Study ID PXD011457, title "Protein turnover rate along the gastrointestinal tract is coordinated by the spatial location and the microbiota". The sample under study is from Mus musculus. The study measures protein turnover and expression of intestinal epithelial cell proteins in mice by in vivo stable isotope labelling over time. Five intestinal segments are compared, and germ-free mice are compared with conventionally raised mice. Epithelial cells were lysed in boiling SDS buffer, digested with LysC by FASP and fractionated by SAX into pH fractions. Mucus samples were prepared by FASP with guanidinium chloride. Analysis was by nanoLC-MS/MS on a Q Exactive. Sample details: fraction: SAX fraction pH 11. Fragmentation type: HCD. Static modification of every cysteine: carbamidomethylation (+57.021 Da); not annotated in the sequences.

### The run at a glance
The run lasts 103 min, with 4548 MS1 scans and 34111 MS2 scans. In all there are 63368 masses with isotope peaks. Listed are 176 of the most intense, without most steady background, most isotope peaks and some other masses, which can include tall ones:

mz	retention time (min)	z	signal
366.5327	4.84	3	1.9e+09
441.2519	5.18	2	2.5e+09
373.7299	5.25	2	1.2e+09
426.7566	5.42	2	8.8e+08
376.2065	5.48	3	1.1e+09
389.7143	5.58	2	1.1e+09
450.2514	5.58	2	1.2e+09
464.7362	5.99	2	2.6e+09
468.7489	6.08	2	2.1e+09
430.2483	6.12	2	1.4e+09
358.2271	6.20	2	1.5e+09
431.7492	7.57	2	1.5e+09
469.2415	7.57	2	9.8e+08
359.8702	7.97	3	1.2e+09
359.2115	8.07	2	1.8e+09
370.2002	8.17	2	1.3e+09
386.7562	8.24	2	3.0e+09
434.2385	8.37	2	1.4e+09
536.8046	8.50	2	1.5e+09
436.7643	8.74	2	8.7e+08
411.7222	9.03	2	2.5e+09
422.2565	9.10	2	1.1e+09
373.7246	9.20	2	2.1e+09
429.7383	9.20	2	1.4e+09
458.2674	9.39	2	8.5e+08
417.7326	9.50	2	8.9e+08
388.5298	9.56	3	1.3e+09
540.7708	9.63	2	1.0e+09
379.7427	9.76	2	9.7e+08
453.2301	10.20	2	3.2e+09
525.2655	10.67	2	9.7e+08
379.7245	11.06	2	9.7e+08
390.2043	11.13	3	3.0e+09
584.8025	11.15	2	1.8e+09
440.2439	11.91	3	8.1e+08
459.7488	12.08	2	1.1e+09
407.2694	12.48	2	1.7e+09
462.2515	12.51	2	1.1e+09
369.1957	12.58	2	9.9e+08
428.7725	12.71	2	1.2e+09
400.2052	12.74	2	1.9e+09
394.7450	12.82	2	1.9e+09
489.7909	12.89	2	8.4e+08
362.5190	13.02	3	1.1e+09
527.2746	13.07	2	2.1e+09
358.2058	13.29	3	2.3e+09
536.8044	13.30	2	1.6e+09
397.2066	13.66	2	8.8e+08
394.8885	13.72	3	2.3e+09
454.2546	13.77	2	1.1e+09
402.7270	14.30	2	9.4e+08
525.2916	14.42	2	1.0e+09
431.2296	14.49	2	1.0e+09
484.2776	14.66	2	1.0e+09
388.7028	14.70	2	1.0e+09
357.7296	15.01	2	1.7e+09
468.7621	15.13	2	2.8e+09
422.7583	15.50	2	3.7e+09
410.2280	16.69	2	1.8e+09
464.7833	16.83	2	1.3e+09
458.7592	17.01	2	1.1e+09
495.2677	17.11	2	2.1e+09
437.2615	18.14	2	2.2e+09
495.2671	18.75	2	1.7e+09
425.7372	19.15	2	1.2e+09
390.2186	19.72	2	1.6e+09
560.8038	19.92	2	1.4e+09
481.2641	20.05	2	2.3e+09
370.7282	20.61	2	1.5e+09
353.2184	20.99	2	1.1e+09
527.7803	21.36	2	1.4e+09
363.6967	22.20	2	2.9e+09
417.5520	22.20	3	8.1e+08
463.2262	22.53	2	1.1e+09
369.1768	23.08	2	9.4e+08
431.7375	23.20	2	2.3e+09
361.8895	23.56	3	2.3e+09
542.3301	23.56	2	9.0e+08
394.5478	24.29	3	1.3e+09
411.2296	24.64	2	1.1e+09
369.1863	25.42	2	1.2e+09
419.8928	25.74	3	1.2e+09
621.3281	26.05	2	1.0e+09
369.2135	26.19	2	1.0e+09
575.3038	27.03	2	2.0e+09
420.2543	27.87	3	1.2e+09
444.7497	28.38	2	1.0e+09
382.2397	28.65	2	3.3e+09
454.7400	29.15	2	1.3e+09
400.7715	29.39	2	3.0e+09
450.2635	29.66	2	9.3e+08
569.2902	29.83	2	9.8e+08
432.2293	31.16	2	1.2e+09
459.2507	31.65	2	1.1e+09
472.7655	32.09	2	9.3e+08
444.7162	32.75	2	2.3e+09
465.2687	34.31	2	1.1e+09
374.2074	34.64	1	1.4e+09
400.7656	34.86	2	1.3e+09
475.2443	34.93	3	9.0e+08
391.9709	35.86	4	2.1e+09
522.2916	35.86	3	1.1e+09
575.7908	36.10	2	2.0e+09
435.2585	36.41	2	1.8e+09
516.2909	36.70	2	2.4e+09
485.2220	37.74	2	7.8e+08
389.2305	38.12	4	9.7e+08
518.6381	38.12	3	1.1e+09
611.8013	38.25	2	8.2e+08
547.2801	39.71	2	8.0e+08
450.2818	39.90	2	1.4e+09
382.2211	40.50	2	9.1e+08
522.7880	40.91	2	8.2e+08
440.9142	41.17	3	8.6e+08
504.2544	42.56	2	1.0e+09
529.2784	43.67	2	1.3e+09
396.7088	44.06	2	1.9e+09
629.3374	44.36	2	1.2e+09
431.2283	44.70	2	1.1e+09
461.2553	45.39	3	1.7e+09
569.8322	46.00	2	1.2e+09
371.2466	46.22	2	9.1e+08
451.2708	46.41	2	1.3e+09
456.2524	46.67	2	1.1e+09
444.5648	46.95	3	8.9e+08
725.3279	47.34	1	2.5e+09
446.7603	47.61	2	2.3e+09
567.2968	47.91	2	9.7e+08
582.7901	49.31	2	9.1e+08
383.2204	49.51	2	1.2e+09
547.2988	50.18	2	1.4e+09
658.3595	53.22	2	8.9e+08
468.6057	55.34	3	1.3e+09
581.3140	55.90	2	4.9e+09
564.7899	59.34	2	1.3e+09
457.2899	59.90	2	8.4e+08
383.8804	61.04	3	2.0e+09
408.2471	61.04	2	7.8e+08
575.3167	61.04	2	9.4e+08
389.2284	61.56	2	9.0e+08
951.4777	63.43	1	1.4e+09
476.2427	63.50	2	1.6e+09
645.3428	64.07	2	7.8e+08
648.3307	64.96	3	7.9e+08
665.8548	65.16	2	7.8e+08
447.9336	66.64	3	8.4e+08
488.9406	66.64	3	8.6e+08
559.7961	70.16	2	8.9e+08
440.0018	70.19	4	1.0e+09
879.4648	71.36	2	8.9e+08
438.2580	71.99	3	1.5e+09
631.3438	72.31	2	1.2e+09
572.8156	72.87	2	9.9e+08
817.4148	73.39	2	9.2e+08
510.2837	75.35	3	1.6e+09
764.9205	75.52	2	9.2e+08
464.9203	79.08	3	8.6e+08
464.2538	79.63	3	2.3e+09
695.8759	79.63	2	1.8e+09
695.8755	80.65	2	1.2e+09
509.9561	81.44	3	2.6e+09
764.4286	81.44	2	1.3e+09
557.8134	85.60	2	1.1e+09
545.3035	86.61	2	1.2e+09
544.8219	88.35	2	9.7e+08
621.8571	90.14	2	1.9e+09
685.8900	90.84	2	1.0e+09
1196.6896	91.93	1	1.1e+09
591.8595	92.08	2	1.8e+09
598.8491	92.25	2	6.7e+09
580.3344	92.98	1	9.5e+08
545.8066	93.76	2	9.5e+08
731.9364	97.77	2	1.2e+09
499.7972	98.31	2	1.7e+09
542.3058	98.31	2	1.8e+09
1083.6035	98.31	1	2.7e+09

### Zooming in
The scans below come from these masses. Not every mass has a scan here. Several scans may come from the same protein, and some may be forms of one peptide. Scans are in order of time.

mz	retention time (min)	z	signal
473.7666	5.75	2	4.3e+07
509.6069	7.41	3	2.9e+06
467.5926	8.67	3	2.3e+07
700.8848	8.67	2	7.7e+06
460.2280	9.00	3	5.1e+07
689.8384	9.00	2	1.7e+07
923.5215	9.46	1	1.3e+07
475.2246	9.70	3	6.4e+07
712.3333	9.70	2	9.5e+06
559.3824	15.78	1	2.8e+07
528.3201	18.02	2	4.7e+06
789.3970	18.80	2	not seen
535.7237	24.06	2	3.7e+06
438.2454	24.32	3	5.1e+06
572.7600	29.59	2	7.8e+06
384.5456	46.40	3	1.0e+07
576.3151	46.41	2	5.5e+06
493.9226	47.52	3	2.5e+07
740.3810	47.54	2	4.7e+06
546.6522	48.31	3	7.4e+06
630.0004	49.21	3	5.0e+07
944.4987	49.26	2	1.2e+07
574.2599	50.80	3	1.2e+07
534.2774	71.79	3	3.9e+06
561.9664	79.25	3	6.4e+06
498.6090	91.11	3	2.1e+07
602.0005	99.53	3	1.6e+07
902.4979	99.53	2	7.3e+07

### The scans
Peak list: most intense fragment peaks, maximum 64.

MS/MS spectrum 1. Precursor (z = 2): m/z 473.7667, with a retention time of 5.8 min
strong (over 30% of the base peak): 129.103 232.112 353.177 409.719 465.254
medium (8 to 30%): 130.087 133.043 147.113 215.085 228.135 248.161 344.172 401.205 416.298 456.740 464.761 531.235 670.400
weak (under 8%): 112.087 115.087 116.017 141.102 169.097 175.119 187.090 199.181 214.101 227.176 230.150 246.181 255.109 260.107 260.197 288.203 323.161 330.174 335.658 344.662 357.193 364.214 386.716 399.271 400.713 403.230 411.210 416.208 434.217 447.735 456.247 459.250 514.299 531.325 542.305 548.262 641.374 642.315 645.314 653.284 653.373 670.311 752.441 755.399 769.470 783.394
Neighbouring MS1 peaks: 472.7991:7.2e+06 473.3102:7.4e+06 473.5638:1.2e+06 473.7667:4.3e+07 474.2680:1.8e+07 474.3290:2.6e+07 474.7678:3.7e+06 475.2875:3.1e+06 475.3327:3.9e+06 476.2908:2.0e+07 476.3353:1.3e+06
Peak annotations: 147.11: y1+, 260.20: y2+, 416.30: y3+, 531.33: y4+, 260.11: b2+, 416.21: b3+, 531.24: b4+, 344.17: b5++, 400.71: b6++, 129.10: y1-H2O+, 130.09: y1-NH3+, 399.27: y3-NH3+, 514.30: y4-NH3+, 670.40: y5-NH3+, 769.47: y6-NH3+, 670.31: b5-NH3+, 335.66: b5-NH3++, 783.39: b6-NH3+, 133.04: a1+, 232.11: a2+, 464.76: prec-H2O++, 465.25: prec-NH3++, 112.09: immonium R-NH3
Peptide candidates:
#1 CVRDRIK (99%)
Protein: Large ribosomal subunit protein eL34 (Rpl34, Q9D1R9)

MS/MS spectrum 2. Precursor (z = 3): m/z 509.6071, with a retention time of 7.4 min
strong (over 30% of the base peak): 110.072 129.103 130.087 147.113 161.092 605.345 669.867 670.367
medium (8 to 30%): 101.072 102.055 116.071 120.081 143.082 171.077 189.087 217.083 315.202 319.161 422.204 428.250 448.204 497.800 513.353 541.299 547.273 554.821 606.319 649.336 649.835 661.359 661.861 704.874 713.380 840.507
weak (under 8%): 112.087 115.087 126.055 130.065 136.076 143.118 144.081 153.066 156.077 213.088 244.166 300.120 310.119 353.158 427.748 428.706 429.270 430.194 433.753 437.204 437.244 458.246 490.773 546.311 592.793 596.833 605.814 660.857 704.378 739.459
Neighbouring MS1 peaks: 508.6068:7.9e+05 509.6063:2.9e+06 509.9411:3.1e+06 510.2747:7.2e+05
Peak annotations: 147.11: y1+, 513.35: y4+, 429.27: y7++, 497.80: y8++, 554.82: y9++, 605.35: y10++, 669.87: y11++, 713.38: y12++, 189.09: b2+, 129.10: y1-H2O+, 130.09: y1-NH3+, 739.46: y6-NH3+, 840.51: y7-NH3+, 546.31: y9-NH3++, 596.83: y10-NH3++, 660.86: y11-H2O++, 661.36: y11-NH3++, 704.38: y12-H2O++, 704.87: y12-NH3++, 171.08: b2-H2O+, 300.12: b3-H2O+, 161.09: a2+, 217.08: internal-SE, 353.16: internal-TNH, 102.06: immonium E, 110.07: immonium H, 112.09: immonium R-NH3, 661.86: y11-NH3++ iso1, 670.37: y11++ iso1
Peptide candidates:
#1 TSETNHTSRPRLK (99%)
Protein: RING1 and YY1-binding protein (Rybp, Q8CCI5)

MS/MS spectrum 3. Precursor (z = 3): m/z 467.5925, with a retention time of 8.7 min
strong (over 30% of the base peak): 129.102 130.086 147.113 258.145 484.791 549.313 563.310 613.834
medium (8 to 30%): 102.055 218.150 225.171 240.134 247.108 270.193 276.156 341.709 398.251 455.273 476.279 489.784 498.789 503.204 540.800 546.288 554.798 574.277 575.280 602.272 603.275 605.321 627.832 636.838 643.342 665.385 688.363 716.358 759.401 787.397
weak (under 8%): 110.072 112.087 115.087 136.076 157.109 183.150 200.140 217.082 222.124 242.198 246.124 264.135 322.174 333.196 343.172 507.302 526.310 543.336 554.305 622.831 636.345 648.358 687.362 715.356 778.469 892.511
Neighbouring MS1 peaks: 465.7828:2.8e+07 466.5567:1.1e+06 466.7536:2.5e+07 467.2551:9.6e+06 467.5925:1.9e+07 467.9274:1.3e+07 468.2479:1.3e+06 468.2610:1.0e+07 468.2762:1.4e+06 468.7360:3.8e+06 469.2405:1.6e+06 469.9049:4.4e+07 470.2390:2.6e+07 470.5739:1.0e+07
Peak annotations: 147.11: y1+, 276.16: y2+, 622.83: y10++, 270.19: b2+, 398.25: b3+, 526.31: b4+, 341.71: b5++, 455.27: b7++, 498.79: b8++, 563.31: b9++, 627.83: b10++, 129.10: y1-H2O+, 130.09: y1-NH3+, 258.15: y2-H2O+, 613.83: y10-H2O++, 665.39: b5-NH3+, 333.20: b5-NH3++, 778.47: b6-NH3+, 892.51: b7-NH3+, 489.78: b8-H2O++, 554.31: b9-H2O++, 554.80: b9-NH3++, 242.20: a2+, 217.08: internal-SE, 102.06: immonium E, 112.09: immonium R-NH3
Peptide candidates:
#1 RIQQRLNSEEK (99%)
Protein: Vacuole membrane protein 1 (Vmp1, Q99KU0)

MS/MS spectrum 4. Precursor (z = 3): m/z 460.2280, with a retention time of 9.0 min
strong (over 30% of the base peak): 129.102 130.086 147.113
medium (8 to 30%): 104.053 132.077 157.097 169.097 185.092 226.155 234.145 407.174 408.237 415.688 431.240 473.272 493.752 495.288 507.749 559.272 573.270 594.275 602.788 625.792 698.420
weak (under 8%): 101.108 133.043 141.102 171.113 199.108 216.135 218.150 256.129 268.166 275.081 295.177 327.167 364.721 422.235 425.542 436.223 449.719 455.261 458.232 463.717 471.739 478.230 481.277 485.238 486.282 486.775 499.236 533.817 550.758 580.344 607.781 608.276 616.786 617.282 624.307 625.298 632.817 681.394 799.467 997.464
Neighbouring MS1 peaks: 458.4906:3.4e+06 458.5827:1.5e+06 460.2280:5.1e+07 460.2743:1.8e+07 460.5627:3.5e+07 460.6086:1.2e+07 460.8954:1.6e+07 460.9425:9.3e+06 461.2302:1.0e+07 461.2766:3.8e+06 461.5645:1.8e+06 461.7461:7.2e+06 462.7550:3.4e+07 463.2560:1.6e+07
Peak annotations: 147.11: y1+, 234.15: y2+, 436.22: y4+, 495.29: y8++, 632.82: y10++, 275.08: b2+, 415.69: b6++, 507.75: b8++, 573.27: b9++, 616.79: b10++, 129.10: y1-H2O+, 130.09: y1-NH3+, 216.14: y2-H2O+, 486.28: y8-H2O++, 486.78: y8-NH3++, 624.31: y10-NH3++, 407.17: b6-NH3++, 463.72: b7-NH3++, 997.46: b8-NH3+, 499.24: b8-NH3++, 607.78: b10-H2O++, 608.28: b10-NH3++, 101.11: immonium K, 104.05: immonium M, 133.04: immonium C(cam), 617.28: b10++ iso1
Peptide candidates:
#1 NCDQRRIAMSK (99%)
Protein: Vacuole membrane protein 1 (Vmp1, Q99KU0)
Looks chimeric with: SPKPAVTPKPSAAK, 3+, precursor 460.28. Ions: 185.09: b2+, 218.15: y2+, 473.27: y5+, 481.28: b5+, 580.34: b6+, 681.39: b7+, 698.42: y7+, 799.47: y8+

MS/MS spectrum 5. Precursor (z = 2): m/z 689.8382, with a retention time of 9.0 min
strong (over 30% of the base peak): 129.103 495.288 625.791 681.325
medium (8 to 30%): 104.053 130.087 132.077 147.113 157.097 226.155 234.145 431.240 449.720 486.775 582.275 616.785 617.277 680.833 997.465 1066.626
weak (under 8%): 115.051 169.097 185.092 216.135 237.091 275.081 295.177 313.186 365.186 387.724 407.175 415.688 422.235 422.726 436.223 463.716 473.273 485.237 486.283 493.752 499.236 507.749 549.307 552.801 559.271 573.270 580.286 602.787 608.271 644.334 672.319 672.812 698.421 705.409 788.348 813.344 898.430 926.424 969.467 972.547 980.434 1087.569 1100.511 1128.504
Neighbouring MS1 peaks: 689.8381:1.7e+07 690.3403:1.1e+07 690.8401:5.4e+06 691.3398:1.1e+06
The same neutral mass as scan 4, in a different charge state and at about the same time. Recurring here: scan 4's b6++, b8++, b9++, b10++, y1+, y2+, y4+ and y8++.
Peak annotations: 147.11: y1+, 234.15: y2+, 365.19: y3+, 436.22: y4+, 549.31: y5+, 705.41: y6+, 495.29: y8++, 552.80: y9++, 275.08: b2+, 415.69: b6++, 507.75: b8++, 573.27: b9++, 616.79: b10++, 129.10: y1-H2O+, 130.09: y1-NH3+, 216.14: y2-H2O+, 972.55: y8-NH3+, 486.28: y8-H2O++, 486.78: y8-NH3++, 1087.57: y9-NH3+, 813.34: b6-NH3+, 407.18: b6-NH3++, 926.42: b7-NH3+, 463.72: b7-NH3++, 997.47: b8-NH3+, 499.24: b8-NH3++, 1128.50: b9-NH3+, 608.27: b10-NH3++, 680.83: prec-H2O++, 681.33: prec-NH3++, 104.05: immonium M
Peptide candidates:
#1 NCDQRRIAMSK (99%)
Protein: Vacuole membrane protein 1 (Vmp1, Q99KU0)

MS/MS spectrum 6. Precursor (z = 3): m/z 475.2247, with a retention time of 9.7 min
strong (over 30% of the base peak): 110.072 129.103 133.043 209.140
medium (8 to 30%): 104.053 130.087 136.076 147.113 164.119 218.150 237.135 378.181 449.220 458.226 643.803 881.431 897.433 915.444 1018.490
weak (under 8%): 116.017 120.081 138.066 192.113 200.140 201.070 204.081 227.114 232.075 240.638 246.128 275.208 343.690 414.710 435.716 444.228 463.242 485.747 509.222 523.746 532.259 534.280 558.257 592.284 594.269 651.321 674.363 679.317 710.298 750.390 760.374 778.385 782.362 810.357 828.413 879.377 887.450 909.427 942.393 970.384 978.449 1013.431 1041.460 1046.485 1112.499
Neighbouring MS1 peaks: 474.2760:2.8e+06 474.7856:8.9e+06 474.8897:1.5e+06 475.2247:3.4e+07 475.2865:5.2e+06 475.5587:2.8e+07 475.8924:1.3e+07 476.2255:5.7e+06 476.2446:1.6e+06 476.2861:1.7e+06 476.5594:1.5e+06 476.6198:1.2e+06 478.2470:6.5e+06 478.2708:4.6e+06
Peak annotations: 147.11: y1+, 218.15: y2+, 378.18: y3+, 509.22: y4+, 710.30: y7+, 594.27: y11++, 643.80: y12++, 237.14: b2+, 240.64: b4++, 828.41: b8+, 414.71: b8++, 915.44: b9+, 458.23: b9++, 1046.49: b10+, 523.75: b10++, 129.10: y1-H2O+, 130.09: y1-NH3+, 200.14: y2-H2O+, 463.24: b4-NH3+, 534.28: b5-NH3+, 897.43: b9-H2O+, 449.22: b9-H2O++, 209.14: a2+, 887.45: a9+, 1018.49: a10+, 204.08: internal-CA-CO, 232.08: internal-CA, 104.05: immonium M, 110.07: immonium H, 133.04: immonium C(cam), 136.08: immonium Y
Peptide candidates:
#1 HVSRAYGGSMCAK (99%)
Protein: Large ribosomal subunit protein eL34 (Rpl34, Q9D1R9)

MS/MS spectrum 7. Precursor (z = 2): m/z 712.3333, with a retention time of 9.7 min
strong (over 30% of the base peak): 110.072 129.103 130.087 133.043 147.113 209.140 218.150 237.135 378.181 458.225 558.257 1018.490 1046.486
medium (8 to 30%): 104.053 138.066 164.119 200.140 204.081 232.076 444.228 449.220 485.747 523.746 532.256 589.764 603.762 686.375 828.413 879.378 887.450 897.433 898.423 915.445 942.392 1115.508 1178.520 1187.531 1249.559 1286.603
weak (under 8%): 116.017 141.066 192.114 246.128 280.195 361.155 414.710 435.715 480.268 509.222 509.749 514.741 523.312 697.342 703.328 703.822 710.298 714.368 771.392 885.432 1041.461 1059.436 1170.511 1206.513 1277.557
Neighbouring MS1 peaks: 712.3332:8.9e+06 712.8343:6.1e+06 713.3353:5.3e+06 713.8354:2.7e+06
Same neutral mass as scan 6, in a different charge state and at about the same time. Shared peaks include scan 6's b9++, b10+, b10++, y1+, y2+, y3+, y4+ and y7+.
Peak annotations: 147.11: y1+, 218.15: y2+, 378.18: y3+, 509.22: y4+, 710.30: y7+, 1187.53: y11+, 1286.60: y12+, 237.14: b2+, 480.27: b4+, 714.37: b6+, 771.39: b7+, 828.41: b8+, 414.71: b8++, 915.45: b9+, 458.23: b9++, 1046.49: b10+, 523.75: b10++, 1206.51: b11+, 603.76: b11++, 1277.56: b12+, 129.10: y1-H2O+, 130.09: y1-NH3+, 200.14: y2-H2O+, 361.16: y3-NH3+, 1170.51: y11-NH3+, 697.34: b6-NH3+, 897.43: b9-H2O+, 898.42: b9-NH3+, 449.22: b9-H2O++, 514.74: b10-H2O++, 209.14: a2+, 686.38: a6+, 887.45: a9+, 1018.49: a10+, 1178.52: a11+, 1249.56: a12+, 703.33: prec-H2O++, 703.82: prec-NH3++, 204.08: internal-CA-CO, 232.08: internal-CA, 104.05: immonium M, 110.07: immonium H, 133.04: immonium C(cam)
Peptide candidates:
#1 HVSRAYGGSMCAK (99%)
Protein: Large ribosomal subunit protein eL34 (Rpl34, Q9D1R9)

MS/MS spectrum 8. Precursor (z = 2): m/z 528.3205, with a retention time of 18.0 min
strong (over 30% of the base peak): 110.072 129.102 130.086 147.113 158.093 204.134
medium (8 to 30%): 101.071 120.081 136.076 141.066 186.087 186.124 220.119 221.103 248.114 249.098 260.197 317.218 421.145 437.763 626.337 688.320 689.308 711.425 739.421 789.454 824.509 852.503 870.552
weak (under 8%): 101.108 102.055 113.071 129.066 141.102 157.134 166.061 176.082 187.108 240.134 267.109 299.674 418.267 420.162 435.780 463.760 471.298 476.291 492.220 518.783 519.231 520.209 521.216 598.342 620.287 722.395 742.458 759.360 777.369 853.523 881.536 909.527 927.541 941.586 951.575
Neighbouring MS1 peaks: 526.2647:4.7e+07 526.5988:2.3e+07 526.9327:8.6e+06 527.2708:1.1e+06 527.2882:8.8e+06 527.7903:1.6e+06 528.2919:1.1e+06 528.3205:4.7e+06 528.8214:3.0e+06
Peak annotations: 147.11: y1+, 204.13: y2+, 317.22: y3+, 870.55: y8+, 435.78: y8++, 941.59: y9+, 471.30: y9++, 186.09: b2+, 626.34: b6+, 739.42: b7+, 852.50: b8+, 909.53: b9+, 129.10: y1-H2O+, 130.09: y1-NH3+, 186.12: y2-H2O+, 187.11: y2-NH3+, 853.52: y8-NH3+, 722.40: b7-NH3+, 158.09: a2+, 598.34: a6+, 711.43: a7+, 824.51: a8+, 881.54: a9+, 101.07: immonium Q, 101.11: immonium K
Peptide candidates:
#1 NAGQRVLLGK (99%)
Protein: Rhophilin-2 (Rhpn2, Q8BWR8)

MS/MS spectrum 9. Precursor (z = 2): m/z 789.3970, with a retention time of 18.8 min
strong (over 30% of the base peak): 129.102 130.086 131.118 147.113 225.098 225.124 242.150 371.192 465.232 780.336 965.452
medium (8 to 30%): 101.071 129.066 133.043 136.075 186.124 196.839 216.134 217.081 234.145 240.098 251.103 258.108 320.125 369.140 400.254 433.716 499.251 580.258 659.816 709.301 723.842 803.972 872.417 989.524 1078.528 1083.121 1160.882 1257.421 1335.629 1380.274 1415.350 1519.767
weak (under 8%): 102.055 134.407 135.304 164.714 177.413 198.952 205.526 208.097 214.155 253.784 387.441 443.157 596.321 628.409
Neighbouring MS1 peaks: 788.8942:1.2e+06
Peak annotations: nothing assigned
Peptide candidates: unidentified

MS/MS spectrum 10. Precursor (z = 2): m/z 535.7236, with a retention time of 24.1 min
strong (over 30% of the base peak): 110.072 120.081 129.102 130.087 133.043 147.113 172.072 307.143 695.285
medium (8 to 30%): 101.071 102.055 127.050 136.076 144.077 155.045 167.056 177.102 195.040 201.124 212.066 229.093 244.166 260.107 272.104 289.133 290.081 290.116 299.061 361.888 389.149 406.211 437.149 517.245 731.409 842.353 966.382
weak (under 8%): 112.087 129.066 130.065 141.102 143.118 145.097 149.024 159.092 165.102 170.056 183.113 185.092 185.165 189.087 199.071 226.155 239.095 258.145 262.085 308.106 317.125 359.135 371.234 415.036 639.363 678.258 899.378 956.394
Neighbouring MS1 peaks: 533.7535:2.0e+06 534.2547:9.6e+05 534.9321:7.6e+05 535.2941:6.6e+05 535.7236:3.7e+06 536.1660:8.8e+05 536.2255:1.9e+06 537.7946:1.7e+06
Peak annotations: 147.11: y1+, 307.14: y2+, 406.21: y3+, 695.29: y5+, 842.35: y6+, 899.38: y7+, 956.39: y8+, 172.07: b2+, 229.09: b3+, 129.10: y1-H2O+, 130.09: y1-NH3+, 289.13: y2-H2O+, 290.12: y2-NH3+, 517.25: y4-H2O+, 678.26: y5-NH3+, 155.05: b2-NH3+, 212.07: b3-NH3+, 359.14: b4-NH3+, 144.08: a2+, 260.11: internal-VC, 262.09: internal-CE-CO, 290.08: internal-CE, 308.11: internal-FC, 389.15: internal-CEV, 437.15: internal-FCE, 102.06: immonium E, 120.08: immonium F, 133.04: immonium C(cam)
Peptide candidates:
#1 NGGFCEVCK (99%)
Protein: Prosaposin (Psap, Q61207)

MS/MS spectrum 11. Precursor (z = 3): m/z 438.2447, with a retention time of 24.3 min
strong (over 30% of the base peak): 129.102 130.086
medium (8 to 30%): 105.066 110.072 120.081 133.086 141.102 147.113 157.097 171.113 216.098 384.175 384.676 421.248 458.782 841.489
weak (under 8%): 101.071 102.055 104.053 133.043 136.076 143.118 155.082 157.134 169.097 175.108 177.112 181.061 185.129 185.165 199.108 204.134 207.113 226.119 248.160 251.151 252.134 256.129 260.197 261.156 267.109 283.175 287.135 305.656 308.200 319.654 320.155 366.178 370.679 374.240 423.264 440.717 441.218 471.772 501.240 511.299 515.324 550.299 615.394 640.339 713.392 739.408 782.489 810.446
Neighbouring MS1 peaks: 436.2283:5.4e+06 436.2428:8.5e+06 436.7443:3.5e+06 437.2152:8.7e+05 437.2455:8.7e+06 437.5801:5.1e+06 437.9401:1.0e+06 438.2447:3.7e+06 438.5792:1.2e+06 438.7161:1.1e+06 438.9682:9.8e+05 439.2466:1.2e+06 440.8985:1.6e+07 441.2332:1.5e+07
Peak annotations: 147.11: y1+, 204.13: y2+, 615.39: y6+, 308.20: y6++, 841.49: y8+, 421.25: y8++, 471.77: y9++, 199.11: b2+, 129.10: y1-H2O+, 130.09: y1-NH3+, 252.13: b3-H2O+, 171.11: a2+, 102.06: immonium E
Peptide candidates:
#1 TPATTPEARALGK (99%)
Protein: THO complex subunit 2 (Thoc2, B1AZI6)

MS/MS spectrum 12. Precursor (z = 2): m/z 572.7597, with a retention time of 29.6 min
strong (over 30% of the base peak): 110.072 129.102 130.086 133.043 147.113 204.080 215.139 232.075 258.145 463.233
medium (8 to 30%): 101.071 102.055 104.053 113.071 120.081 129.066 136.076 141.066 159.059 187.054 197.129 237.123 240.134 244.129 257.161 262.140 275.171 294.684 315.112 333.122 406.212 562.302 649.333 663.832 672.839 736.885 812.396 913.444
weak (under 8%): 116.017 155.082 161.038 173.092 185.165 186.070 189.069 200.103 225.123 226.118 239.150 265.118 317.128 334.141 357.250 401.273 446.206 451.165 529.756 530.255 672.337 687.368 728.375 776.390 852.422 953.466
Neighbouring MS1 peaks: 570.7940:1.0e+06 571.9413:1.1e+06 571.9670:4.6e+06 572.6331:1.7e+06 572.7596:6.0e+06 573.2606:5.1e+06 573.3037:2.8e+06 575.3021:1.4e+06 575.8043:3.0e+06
Peak annotations: 147.11: y1+, 275.17: y2+, 406.21: y3+, 463.23: y4+, 562.30: y5+, 649.33: y6+, 812.40: y7+, 913.44: y8+, 232.08: b2+, 333.12: b3+, 129.10: y1-H2O+, 130.09: y1-NH3+, 257.16: y2-H2O+, 258.15: y2-NH3+, 446.21: y4-NH3+, 315.11: b3-H2O+, 133.04: a1+, 204.08: a2+, 155.08: internal-AT-H2O, 173.09: internal-AT, 189.07: internal-GM, 226.12: internal-SVG-H2O, 237.12: internal-TY-CO, 244.13: internal-SVG, 265.12: internal-TY, 317.13: internal-GMQ, 101.07: immonium Q, 104.05: immonium M, 136.08: immonium Y
Peptide candidates:
#1 CATYSVGMQK (99%)
Protein: Rhophilin-2 (Rhpn2, Q8BWR8)

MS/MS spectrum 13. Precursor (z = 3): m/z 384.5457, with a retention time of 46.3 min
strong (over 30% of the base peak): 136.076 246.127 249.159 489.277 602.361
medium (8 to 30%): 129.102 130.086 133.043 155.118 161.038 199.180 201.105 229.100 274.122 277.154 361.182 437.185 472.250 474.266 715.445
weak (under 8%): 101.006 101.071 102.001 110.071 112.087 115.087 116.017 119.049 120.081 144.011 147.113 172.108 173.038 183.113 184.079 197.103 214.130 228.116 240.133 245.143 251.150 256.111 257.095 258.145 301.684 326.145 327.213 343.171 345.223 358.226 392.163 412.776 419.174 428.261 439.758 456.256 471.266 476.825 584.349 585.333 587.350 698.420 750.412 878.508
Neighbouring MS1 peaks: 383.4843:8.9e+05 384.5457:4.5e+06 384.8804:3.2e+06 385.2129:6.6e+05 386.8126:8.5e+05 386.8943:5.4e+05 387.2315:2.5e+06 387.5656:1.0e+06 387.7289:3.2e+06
Peak annotations: 147.11: y1+, 489.28: y4+, 245.14: y4++, 602.36: y5+, 301.68: y5++, 715.45: y6+, 358.23: y6++, 878.51: y7+, 439.76: y7++, 274.12: b2+, 437.19: b3+, 129.10: y1-H2O+, 130.09: y1-NH3+, 258.15: y2-H2O+, 471.27: y4-H2O+, 472.25: y4-NH3+, 584.35: y5-H2O+, 585.33: y5-NH3+, 698.42: y6-NH3+, 256.11: b2-H2O+, 419.17: b3-H2O+, 133.04: a1+, 246.13: a2+, 214.13: internal-GR, 249.16: internal-LY-CO, 277.15: internal-LY, 327.21: internal-IGR, 343.17: internal-GRE, 456.26: internal-IGRE, 112.09: immonium R-NH3, 136.08: immonium Y
Peptide candidates:
#1 CLYLIGREK (99%)
Protein: Unconventional myosin-Ie (Myo1e, E9Q634)

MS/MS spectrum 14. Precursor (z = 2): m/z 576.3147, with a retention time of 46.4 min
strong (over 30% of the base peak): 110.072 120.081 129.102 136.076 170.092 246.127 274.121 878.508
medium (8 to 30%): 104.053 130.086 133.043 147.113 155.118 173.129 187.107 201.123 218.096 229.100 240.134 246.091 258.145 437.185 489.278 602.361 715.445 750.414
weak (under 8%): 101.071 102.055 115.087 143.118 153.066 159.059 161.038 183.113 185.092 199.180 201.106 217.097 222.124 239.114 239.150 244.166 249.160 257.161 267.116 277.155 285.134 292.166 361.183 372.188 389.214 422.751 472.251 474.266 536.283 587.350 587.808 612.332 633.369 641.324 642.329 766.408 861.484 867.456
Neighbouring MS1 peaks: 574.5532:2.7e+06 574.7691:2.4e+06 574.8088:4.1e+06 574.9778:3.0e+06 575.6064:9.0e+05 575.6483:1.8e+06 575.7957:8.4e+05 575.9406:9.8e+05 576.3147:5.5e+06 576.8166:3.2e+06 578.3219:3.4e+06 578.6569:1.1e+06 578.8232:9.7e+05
Same neutral mass as scan 13, at another charge and at about the same time. The peaks in common include that scan's b2+, b3+, y1+, y4+, y5+, y6+ and y7+.
Peak annotations: 147.11: y1+, 489.28: y4+, 602.36: y5+, 715.45: y6+, 878.51: y7+, 274.12: b2+, 437.19: b3+, 129.10: y1-H2O+, 130.09: y1-NH3+, 258.15: y2-H2O+, 472.25: y4-NH3+, 861.48: y7-NH3+, 133.04: a1+, 246.13: a2+, 249.16: internal-LY-CO, 277.16: internal-LY, 102.06: immonium E, 136.08: immonium Y
Peptide candidates:
#1 CLYLIGREK (99%)
Protein: Unconventional myosin-Ie (Myo1e, E9Q634)

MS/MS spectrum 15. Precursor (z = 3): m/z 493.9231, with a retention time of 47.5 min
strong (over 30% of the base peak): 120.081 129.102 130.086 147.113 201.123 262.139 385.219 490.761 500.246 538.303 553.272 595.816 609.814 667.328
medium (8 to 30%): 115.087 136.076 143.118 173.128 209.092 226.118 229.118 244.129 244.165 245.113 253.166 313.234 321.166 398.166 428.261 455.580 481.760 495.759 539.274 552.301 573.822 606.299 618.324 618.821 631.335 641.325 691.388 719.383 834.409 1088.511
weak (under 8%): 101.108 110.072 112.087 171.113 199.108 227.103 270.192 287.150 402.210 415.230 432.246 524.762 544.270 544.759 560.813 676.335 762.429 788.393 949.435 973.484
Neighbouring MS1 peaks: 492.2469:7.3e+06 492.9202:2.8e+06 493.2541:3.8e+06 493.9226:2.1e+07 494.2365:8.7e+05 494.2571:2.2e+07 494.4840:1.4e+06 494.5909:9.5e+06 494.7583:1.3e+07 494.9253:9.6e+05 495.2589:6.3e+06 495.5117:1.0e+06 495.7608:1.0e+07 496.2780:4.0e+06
Peak annotations: 147.11: y1+, 262.14: y2+, 432.25: y4+, 490.76: y9++, 455.58: y12+++, 229.12: b2+, 385.22: b3+, 500.25: b4+, 402.21: b6++, 524.76: b9++, 553.27: b10++, 609.81: b11++, 667.33: b12++, 129.10: y1-H2O+, 130.09: y1-NH3+, 244.13: y2-H2O+, 245.11: y2-NH3+, 287.15: y6-NH3++, 481.76: y9-H2O++, 539.27: y10-H2O++, 1088.51: b10-NH3+, 544.27: b10-H2O++, 544.76: b10-NH3++, 201.12: a2+, 143.12: internal-GL-CO, 171.11: internal-GL, 270.19: internal-IR, 101.11: immonium K, 112.09: immonium R-NH3, 120.08: immonium F
Peptide candidates:
#1 DIRDFRSSAGLDK (99%)
Protein: Inositol-3-phosphate synthase 1 (Isyna1, Q9JHU9)

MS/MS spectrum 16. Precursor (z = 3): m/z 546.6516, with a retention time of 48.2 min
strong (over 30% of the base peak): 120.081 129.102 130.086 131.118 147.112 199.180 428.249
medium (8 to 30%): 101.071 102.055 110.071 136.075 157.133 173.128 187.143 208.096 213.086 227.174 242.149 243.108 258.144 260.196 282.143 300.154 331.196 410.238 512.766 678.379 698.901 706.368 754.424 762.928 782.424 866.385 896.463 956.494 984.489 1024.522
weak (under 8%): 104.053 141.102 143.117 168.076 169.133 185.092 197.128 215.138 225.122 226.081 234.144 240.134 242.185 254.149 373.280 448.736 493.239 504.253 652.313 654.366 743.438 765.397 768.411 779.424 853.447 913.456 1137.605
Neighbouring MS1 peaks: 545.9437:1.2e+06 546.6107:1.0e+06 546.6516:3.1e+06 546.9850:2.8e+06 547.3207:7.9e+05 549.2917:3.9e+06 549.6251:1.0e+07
Peak annotations: 147.11: y1+, 260.20: y2+, 373.28: y3+, 187.14: y3++, 743.44: y6+, 698.90: y12++, 762.93: y13++, 242.15: b2+, 782.42: b7+, 1137.61: b10+, 129.10: y1-H2O+, 130.09: y1-NH3+, 242.19: y2-H2O+, 754.42: y13-NH3++, 225.12: b2-NH3+, 765.40: b7-NH3+, 101.07: immonium Q
Peptide candidates:
#1 LQNQRAALNQQILK (99%)
Protein: Rhophilin-2 (Rhpn2, Q8BWR8)

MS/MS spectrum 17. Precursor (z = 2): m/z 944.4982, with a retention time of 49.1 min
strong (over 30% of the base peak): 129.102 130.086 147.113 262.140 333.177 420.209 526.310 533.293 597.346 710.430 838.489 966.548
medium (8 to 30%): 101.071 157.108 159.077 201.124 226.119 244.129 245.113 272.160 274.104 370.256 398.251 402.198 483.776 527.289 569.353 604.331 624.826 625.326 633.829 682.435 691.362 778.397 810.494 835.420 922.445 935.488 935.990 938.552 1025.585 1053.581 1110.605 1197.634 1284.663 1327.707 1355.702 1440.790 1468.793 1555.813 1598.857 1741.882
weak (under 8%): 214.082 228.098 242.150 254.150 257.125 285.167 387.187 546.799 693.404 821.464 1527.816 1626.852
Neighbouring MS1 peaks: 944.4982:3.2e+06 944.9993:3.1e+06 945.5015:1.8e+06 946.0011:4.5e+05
Peak annotations: 147.11: y1+, 262.14: y2+, 333.18: y3+, 420.21: y4+, 533.29: y5+, 604.33: y6+, 691.36: y7+, 778.40: y8+, 835.42: y9+, 922.45: y10+, 285.17: b2+, 398.25: b3+, 526.31: b4+, 597.35: b5+, 710.43: b6+, 838.49: b7+, 966.55: b8+, 1053.58: b9+, 527.29: b9++, 1110.61: b10+, 1197.63: b11+, 1284.66: b12+, 1355.70: b13+, 1468.79: b14+, 1555.81: b15+, 1626.85: b16+, 1741.88: b17+, 129.10: y1-H2O+, 130.09: y1-NH3+, 244.13: y2-H2O+, 245.11: y2-NH3+, 402.20: y4-H2O+, 693.40: b6-NH3+, 821.46: b7-NH3+, 546.80: b10-H2O++, 633.83: b12-H2O++, 370.26: a3+, 569.35: a5+, 682.44: a6+, 810.49: a7+, 938.55: a8+, 1025.59: a9+, 1327.71: a13+, 1440.79: a14+, 1527.82: a15+, 1598.86: a16+, 935.49: prec-H2O++, 935.99: prec-NH3++, 159.08: internal-SA, 201.12: internal-LS, 242.15: internal-QL, 254.15: internal-SAL-H2O, 257.13: internal-QQ, 272.16: internal-SAL, 274.10: internal-SAD, 387.19: internal-LSAD, 101.07: immonium Q
Peptide candidates:
#1 RQLQALQQSGSSALSADK (99%)
Protein: Angiotensin-converting enzyme 2 (Ace2, Q8R0I0)

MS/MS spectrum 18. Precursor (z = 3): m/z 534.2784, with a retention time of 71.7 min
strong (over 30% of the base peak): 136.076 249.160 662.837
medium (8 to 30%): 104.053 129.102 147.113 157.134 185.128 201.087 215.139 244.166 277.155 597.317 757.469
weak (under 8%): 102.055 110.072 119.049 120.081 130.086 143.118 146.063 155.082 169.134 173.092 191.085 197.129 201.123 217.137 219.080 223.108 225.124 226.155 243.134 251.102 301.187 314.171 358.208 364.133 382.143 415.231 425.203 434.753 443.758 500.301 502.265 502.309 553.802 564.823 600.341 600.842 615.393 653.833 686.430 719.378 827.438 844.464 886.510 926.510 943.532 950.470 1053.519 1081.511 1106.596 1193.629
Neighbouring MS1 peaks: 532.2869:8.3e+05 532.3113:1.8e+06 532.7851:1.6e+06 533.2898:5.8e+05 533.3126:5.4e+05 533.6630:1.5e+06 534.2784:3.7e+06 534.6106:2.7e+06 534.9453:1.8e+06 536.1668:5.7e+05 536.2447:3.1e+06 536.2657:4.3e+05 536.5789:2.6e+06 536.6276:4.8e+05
Peak annotations: 147.11: y1+, 244.17: y2+, 301.19: y3+, 358.21: y4+, 415.23: y5+, 502.27: y6+, 844.46: y9+, 943.53: y10+, 1106.60: y11+, 553.80: y11++, 1193.63: y12+, 597.32: y12++, 662.84: y13++, 719.38: y14++, 277.16: b2+, 129.10: y1-H2O+, 130.09: y1-NH3+, 226.16: y2-H2O+, 827.44: y9-NH3+, 926.51: y10-NH3+, 653.83: y13-H2O++, 249.16: a2+, 155.08: internal-GP, 191.09: internal-MS-CO, 219.08: internal-MS, 223.11: internal-SY-CO, 251.10: internal-SY, 364.13: internal-MSY-H2O, 382.14: internal-MSY, 104.05: immonium M, 136.08: immonium Y
Peptide candidates:
#1 YIMSYVSRVSGGGPK (99%)
Protein: Unconventional myosin-Ie (Myo1e, E9Q634)

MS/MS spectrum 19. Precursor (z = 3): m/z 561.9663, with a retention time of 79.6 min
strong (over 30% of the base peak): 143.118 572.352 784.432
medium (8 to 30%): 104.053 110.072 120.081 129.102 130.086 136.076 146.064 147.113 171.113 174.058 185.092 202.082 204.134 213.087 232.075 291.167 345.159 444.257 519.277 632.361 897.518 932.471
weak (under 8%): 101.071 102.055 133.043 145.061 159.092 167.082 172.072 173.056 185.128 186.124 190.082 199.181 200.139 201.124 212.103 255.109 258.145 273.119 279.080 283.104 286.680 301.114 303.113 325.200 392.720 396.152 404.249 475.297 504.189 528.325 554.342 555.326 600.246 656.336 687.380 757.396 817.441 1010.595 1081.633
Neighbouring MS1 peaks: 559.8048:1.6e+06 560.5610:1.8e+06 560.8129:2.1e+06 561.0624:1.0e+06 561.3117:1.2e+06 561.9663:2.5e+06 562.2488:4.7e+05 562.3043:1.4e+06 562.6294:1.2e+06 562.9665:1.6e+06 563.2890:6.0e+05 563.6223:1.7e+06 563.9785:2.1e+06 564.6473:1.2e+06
Peak annotations: 147.11: y1+, 475.30: y4+, 572.35: y5+, 286.68: y5++, 687.38: y6+, 784.43: y7+, 392.72: y7++, 897.52: y8+, 1010.60: y9+, 1081.63: y10+, 757.40: y14++, 171.11: b2+, 258.15: b3+, 129.10: y1-H2O+, 130.09: y1-NH3+, 554.34: y5-H2O+, 555.33: y5-NH3+, 143.12: a2+, 185.09: internal-PD-CO, 185.13: internal-AL, 201.12: internal-LS, 202.08: internal-SN, 213.09: internal-PD, 232.08: internal-AC, 255.11: internal-SNA-H2O, 273.12: internal-SNA, 303.11: internal-ACA, 325.20: internal-PAR, 345.16: internal-CAL, 133.04: immonium C(cam)
Peptide candidates:
#1 GLSNACALLPDPARTK (99%)
Protein: Prosaposin (Psap, Q61207)

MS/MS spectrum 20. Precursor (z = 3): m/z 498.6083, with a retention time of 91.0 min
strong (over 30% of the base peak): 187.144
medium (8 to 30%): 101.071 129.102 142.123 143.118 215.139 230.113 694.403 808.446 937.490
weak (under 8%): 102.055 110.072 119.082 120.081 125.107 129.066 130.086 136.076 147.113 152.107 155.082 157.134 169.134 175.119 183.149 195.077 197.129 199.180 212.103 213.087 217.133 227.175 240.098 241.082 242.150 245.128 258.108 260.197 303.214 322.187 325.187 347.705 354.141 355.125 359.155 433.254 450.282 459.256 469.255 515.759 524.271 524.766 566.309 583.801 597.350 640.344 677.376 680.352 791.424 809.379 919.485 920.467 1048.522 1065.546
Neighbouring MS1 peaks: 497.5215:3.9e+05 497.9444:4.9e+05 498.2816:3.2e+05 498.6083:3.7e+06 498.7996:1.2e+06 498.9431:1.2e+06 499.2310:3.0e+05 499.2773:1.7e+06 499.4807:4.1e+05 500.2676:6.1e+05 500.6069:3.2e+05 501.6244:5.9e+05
Peak annotations: 147.11: y1+, 303.21: y2+, 450.28: y3+, 597.35: y4+, 694.40: y5+, 347.71: y5++, 808.45: y6+, 937.49: y7+, 1065.55: y8+, 583.80: y9++, 640.34: y10++, 215.14: b2+, 129.10: y1-H2O+, 130.09: y1-NH3+, 433.25: y3-NH3+, 217.13: y3-NH3++, 677.38: y5-NH3+, 791.42: y6-NH3+, 919.49: y7-H2O+, 920.47: y7-NH3+, 1048.52: y8-NH3+, 524.27: y8-H2O++, 524.77: y8-NH3++, 197.13: b2-H2O+, 187.14: a2+, 199.18: internal-LL-CO, 212.10: internal-NP, 227.18: internal-LL, 230.11: internal-TQ, 240.10: internal-QE-H2O, 245.13: internal-PF, 258.11: internal-QE, 359.16: internal-TQE, 101.07: immonium Q, 102.06: immonium E, 120.08: immonium F
Peptide candidates:
#1 TLLTQENPFFRK (99%)
Protein: RNA cytosine C(5)-methyltransferase NSUN2 (Nsun2, Q1HFZ0)

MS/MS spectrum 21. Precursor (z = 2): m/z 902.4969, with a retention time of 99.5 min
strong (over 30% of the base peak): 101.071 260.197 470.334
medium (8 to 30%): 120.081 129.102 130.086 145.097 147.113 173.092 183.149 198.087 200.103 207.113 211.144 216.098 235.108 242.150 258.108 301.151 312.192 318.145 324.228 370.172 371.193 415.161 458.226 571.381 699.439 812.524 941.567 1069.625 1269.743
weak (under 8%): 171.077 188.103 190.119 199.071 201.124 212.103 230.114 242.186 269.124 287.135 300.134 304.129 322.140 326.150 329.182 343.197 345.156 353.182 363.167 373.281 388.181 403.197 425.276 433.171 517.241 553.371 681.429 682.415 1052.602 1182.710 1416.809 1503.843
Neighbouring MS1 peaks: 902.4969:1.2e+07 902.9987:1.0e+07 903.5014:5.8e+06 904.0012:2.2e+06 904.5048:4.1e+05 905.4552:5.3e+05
Peak annotations: 147.11: y1+, 260.20: y2+, 373.28: y3+, 470.33: y4+, 571.38: y5+, 699.44: y6+, 812.52: y7+, 941.57: y8+, 1069.63: y9+, 1182.71: y10+, 1269.74: y11+, 1416.81: y12+, 1503.84: y13+, 173.09: b2+, 301.15: b3+, 388.18: b4+, 129.10: y1-H2O+, 130.09: y1-NH3+, 242.19: y2-H2O+, 553.37: y5-H2O+, 681.43: y6-H2O+, 682.42: y6-NH3+, 1052.60: y9-NH3+, 370.17: b4-H2O+, 517.24: b5-H2O+, 145.10: a2+, 183.15: internal-PI-CO, 188.10: internal-QS-CO, 198.09: internal-QS-H2O, 200.10: internal-AQ, 201.12: internal-SL, 207.11: internal-SF-CO, 211.14: internal-PI, 212.10: internal-QT-H2O, 216.10: internal-QS, 230.11: internal-QT, 235.11: internal-SF, 242.15: internal-LQ, 258.11: internal-QE, 269.12: internal-AQS-H2O, 287.14: internal-AQS, 304.13: internal-SFS-H2O, 312.19: internal-TPI, 322.14: internal-SFS, 324.23: internal-PII, 329.18: internal-SLQ, 343.20: internal-IQT, 345.16: internal-QSF-H2O, 353.18: internal-LQE-H2O, 363.17: internal-QSF, 371.19: internal-LQE, 425.28: internal-TPII, 458.23: internal-SLQE, 101.07: immonium Q, 120.08: immonium F
Peptide candidates:
#1 TAQSFSLQEIQTPIIK (99%)
Protein: Angiotensin-converting enzyme 2 (Ace2, Q8R0I0)

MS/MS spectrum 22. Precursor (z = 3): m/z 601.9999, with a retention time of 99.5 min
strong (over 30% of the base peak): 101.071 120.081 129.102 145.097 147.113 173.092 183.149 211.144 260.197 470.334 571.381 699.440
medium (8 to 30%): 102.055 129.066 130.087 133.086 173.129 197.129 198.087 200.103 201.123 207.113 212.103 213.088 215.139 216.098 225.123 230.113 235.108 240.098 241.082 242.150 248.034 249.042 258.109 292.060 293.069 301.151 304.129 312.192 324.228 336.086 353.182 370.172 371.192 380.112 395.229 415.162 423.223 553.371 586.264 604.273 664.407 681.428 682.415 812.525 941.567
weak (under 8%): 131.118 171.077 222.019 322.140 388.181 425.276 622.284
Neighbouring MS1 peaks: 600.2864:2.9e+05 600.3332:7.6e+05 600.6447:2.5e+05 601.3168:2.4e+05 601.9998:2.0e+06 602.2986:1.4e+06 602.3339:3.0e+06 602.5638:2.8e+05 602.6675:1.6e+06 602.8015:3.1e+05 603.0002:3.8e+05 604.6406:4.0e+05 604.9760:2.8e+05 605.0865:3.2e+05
The same neutral mass as scan 21, in a different charge state and at about the same time. Recurring here: scan 21's b4+, y1+, y2+, y4+, y5+, y6+, y7+ and y8+.
Peak annotations: 147.11: y1+, 260.20: y2+, 470.33: y4+, 571.38: y5+, 699.44: y6+, 812.53: y7+, 941.57: y8+, 173.09: b2+, 301.15: b3+, 388.18: b4+, 622.28: b6+, 129.10: y1-H2O+, 130.09: y1-NH3+, 553.37: y5-H2O+, 681.43: y6-H2O+, 682.42: y6-NH3+, 370.17: b4-H2O+, 604.27: b6-H2O+, 145.10: a2+, 173.13: internal-SL-CO, 183.15: internal-PI-CO, 198.09: internal-QS-H2O, 200.10: internal-AQ, 201.12: internal-SL, 207.11: internal-SF-CO, 211.14: internal-PI, 212.10: internal-QT-H2O, 216.10: internal-QS, 230.11: internal-QT, 235.11: internal-SF, 240.10: internal-QE-H2O, 242.15: internal-LQ, 258.11: internal-QE, 304.13: internal-SFS-H2O, 312.19: internal-TPI, 322.14: internal-SFS, 324.23: internal-PII, 353.18: internal-LQE-H2O, 371.19: internal-LQE, 425.28: internal-TPII, 101.07: immonium Q, 102.06: immonium E, 120.08: immonium F
Peptide candidates:
#1 TAQSFSLQEIQTPIIK (99%)
Protein: Angiotensin-converting enzyme 2 (Ace2, Q8R0I0)

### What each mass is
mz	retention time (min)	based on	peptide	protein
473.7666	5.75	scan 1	CVRDRIK	Rpl34
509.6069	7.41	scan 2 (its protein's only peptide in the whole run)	TSETNHTSRPRLK	Rybp (rests on one peptide)
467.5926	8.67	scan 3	RIQQRLNSEEK	Vmp1
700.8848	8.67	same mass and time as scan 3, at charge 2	RIQQRLNSEEK	Vmp1
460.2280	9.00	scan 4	NCDQRRIAMSK	Vmp1
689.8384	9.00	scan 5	NCDQRRIAMSK	Vmp1
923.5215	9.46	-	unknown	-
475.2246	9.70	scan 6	HVSRAYGGSMCAK	Rpl34
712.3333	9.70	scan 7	HVSRAYGGSMCAK	Rpl34
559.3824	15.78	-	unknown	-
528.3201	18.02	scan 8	NAGQRVLLGK	Rhpn2
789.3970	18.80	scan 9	unknown	-
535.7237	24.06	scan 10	NGGFCEVCK	Psap
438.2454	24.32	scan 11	TPATTPEARALGK	Thoc2
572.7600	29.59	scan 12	CATYSVGMQK	Rhpn2
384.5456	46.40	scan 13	CLYLIGREK	Myo1e
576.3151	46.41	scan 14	CLYLIGREK	Myo1e
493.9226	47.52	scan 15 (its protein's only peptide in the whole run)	DIRDFRSSAGLDK	Isyna1 (rests on one peptide)
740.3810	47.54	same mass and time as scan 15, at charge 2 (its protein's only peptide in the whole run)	DIRDFRSSAGLDK	Isyna1 (rests on one peptide)
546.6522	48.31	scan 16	LQNQRAALNQQILK	Rhpn2
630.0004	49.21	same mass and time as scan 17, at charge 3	RQLQALQQSGSSALSADK	Ace2
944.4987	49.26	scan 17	RQLQALQQSGSSALSADK	Ace2
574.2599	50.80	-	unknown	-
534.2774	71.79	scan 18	YIMSYVSRVSGGGPK	Myo1e
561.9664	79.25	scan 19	GLSNACALLPDPARTK	Psap
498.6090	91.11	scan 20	TLLTQENPFFRK	Nsun2
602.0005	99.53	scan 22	TAQSFSLQEIQTPIIK	Ace2
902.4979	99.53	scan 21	TAQSFSLQEIQTPIIK	Ace2

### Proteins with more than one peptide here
- Scans 1, 6 and 7: 2 peptides of Large ribosomal subunit protein eL34 (Rpl34, Q9D1R9). These scans cover residues 73-92 of its 117 residues.
- Scans 3, 4 and 5: 2 peptides of Vacuole membrane protein 1 (Vmp1, Q99KU0). These scans cover residues 7-17 and 394-404 of its 406 residues.
- Scans 8, 12 and 16: 3 peptides of Rhophilin-2 (Rhpn2, Q8BWR8). These scans cover residues 36-49, 401-410 and 604-613 of its 686 residues.
- Scans 10 and 19: 2 peptides of Prosaposin (Psap, Q61207). These scans cover residues 343-358 and 438-446 of its 557 residues.
- Scans 13, 14 and 18: 2 peptides of Unconventional myosin-Ie (Myo1e, E9Q634). These scans cover residues 124-138 and 790-798 of its 1107 residues.
- Scans 17, 21 and 22: 2 peptides of Angiotensin-converting enzyme 2 (Ace2, Q8R0I0). These scans cover residues 79-112 of its 805 residues.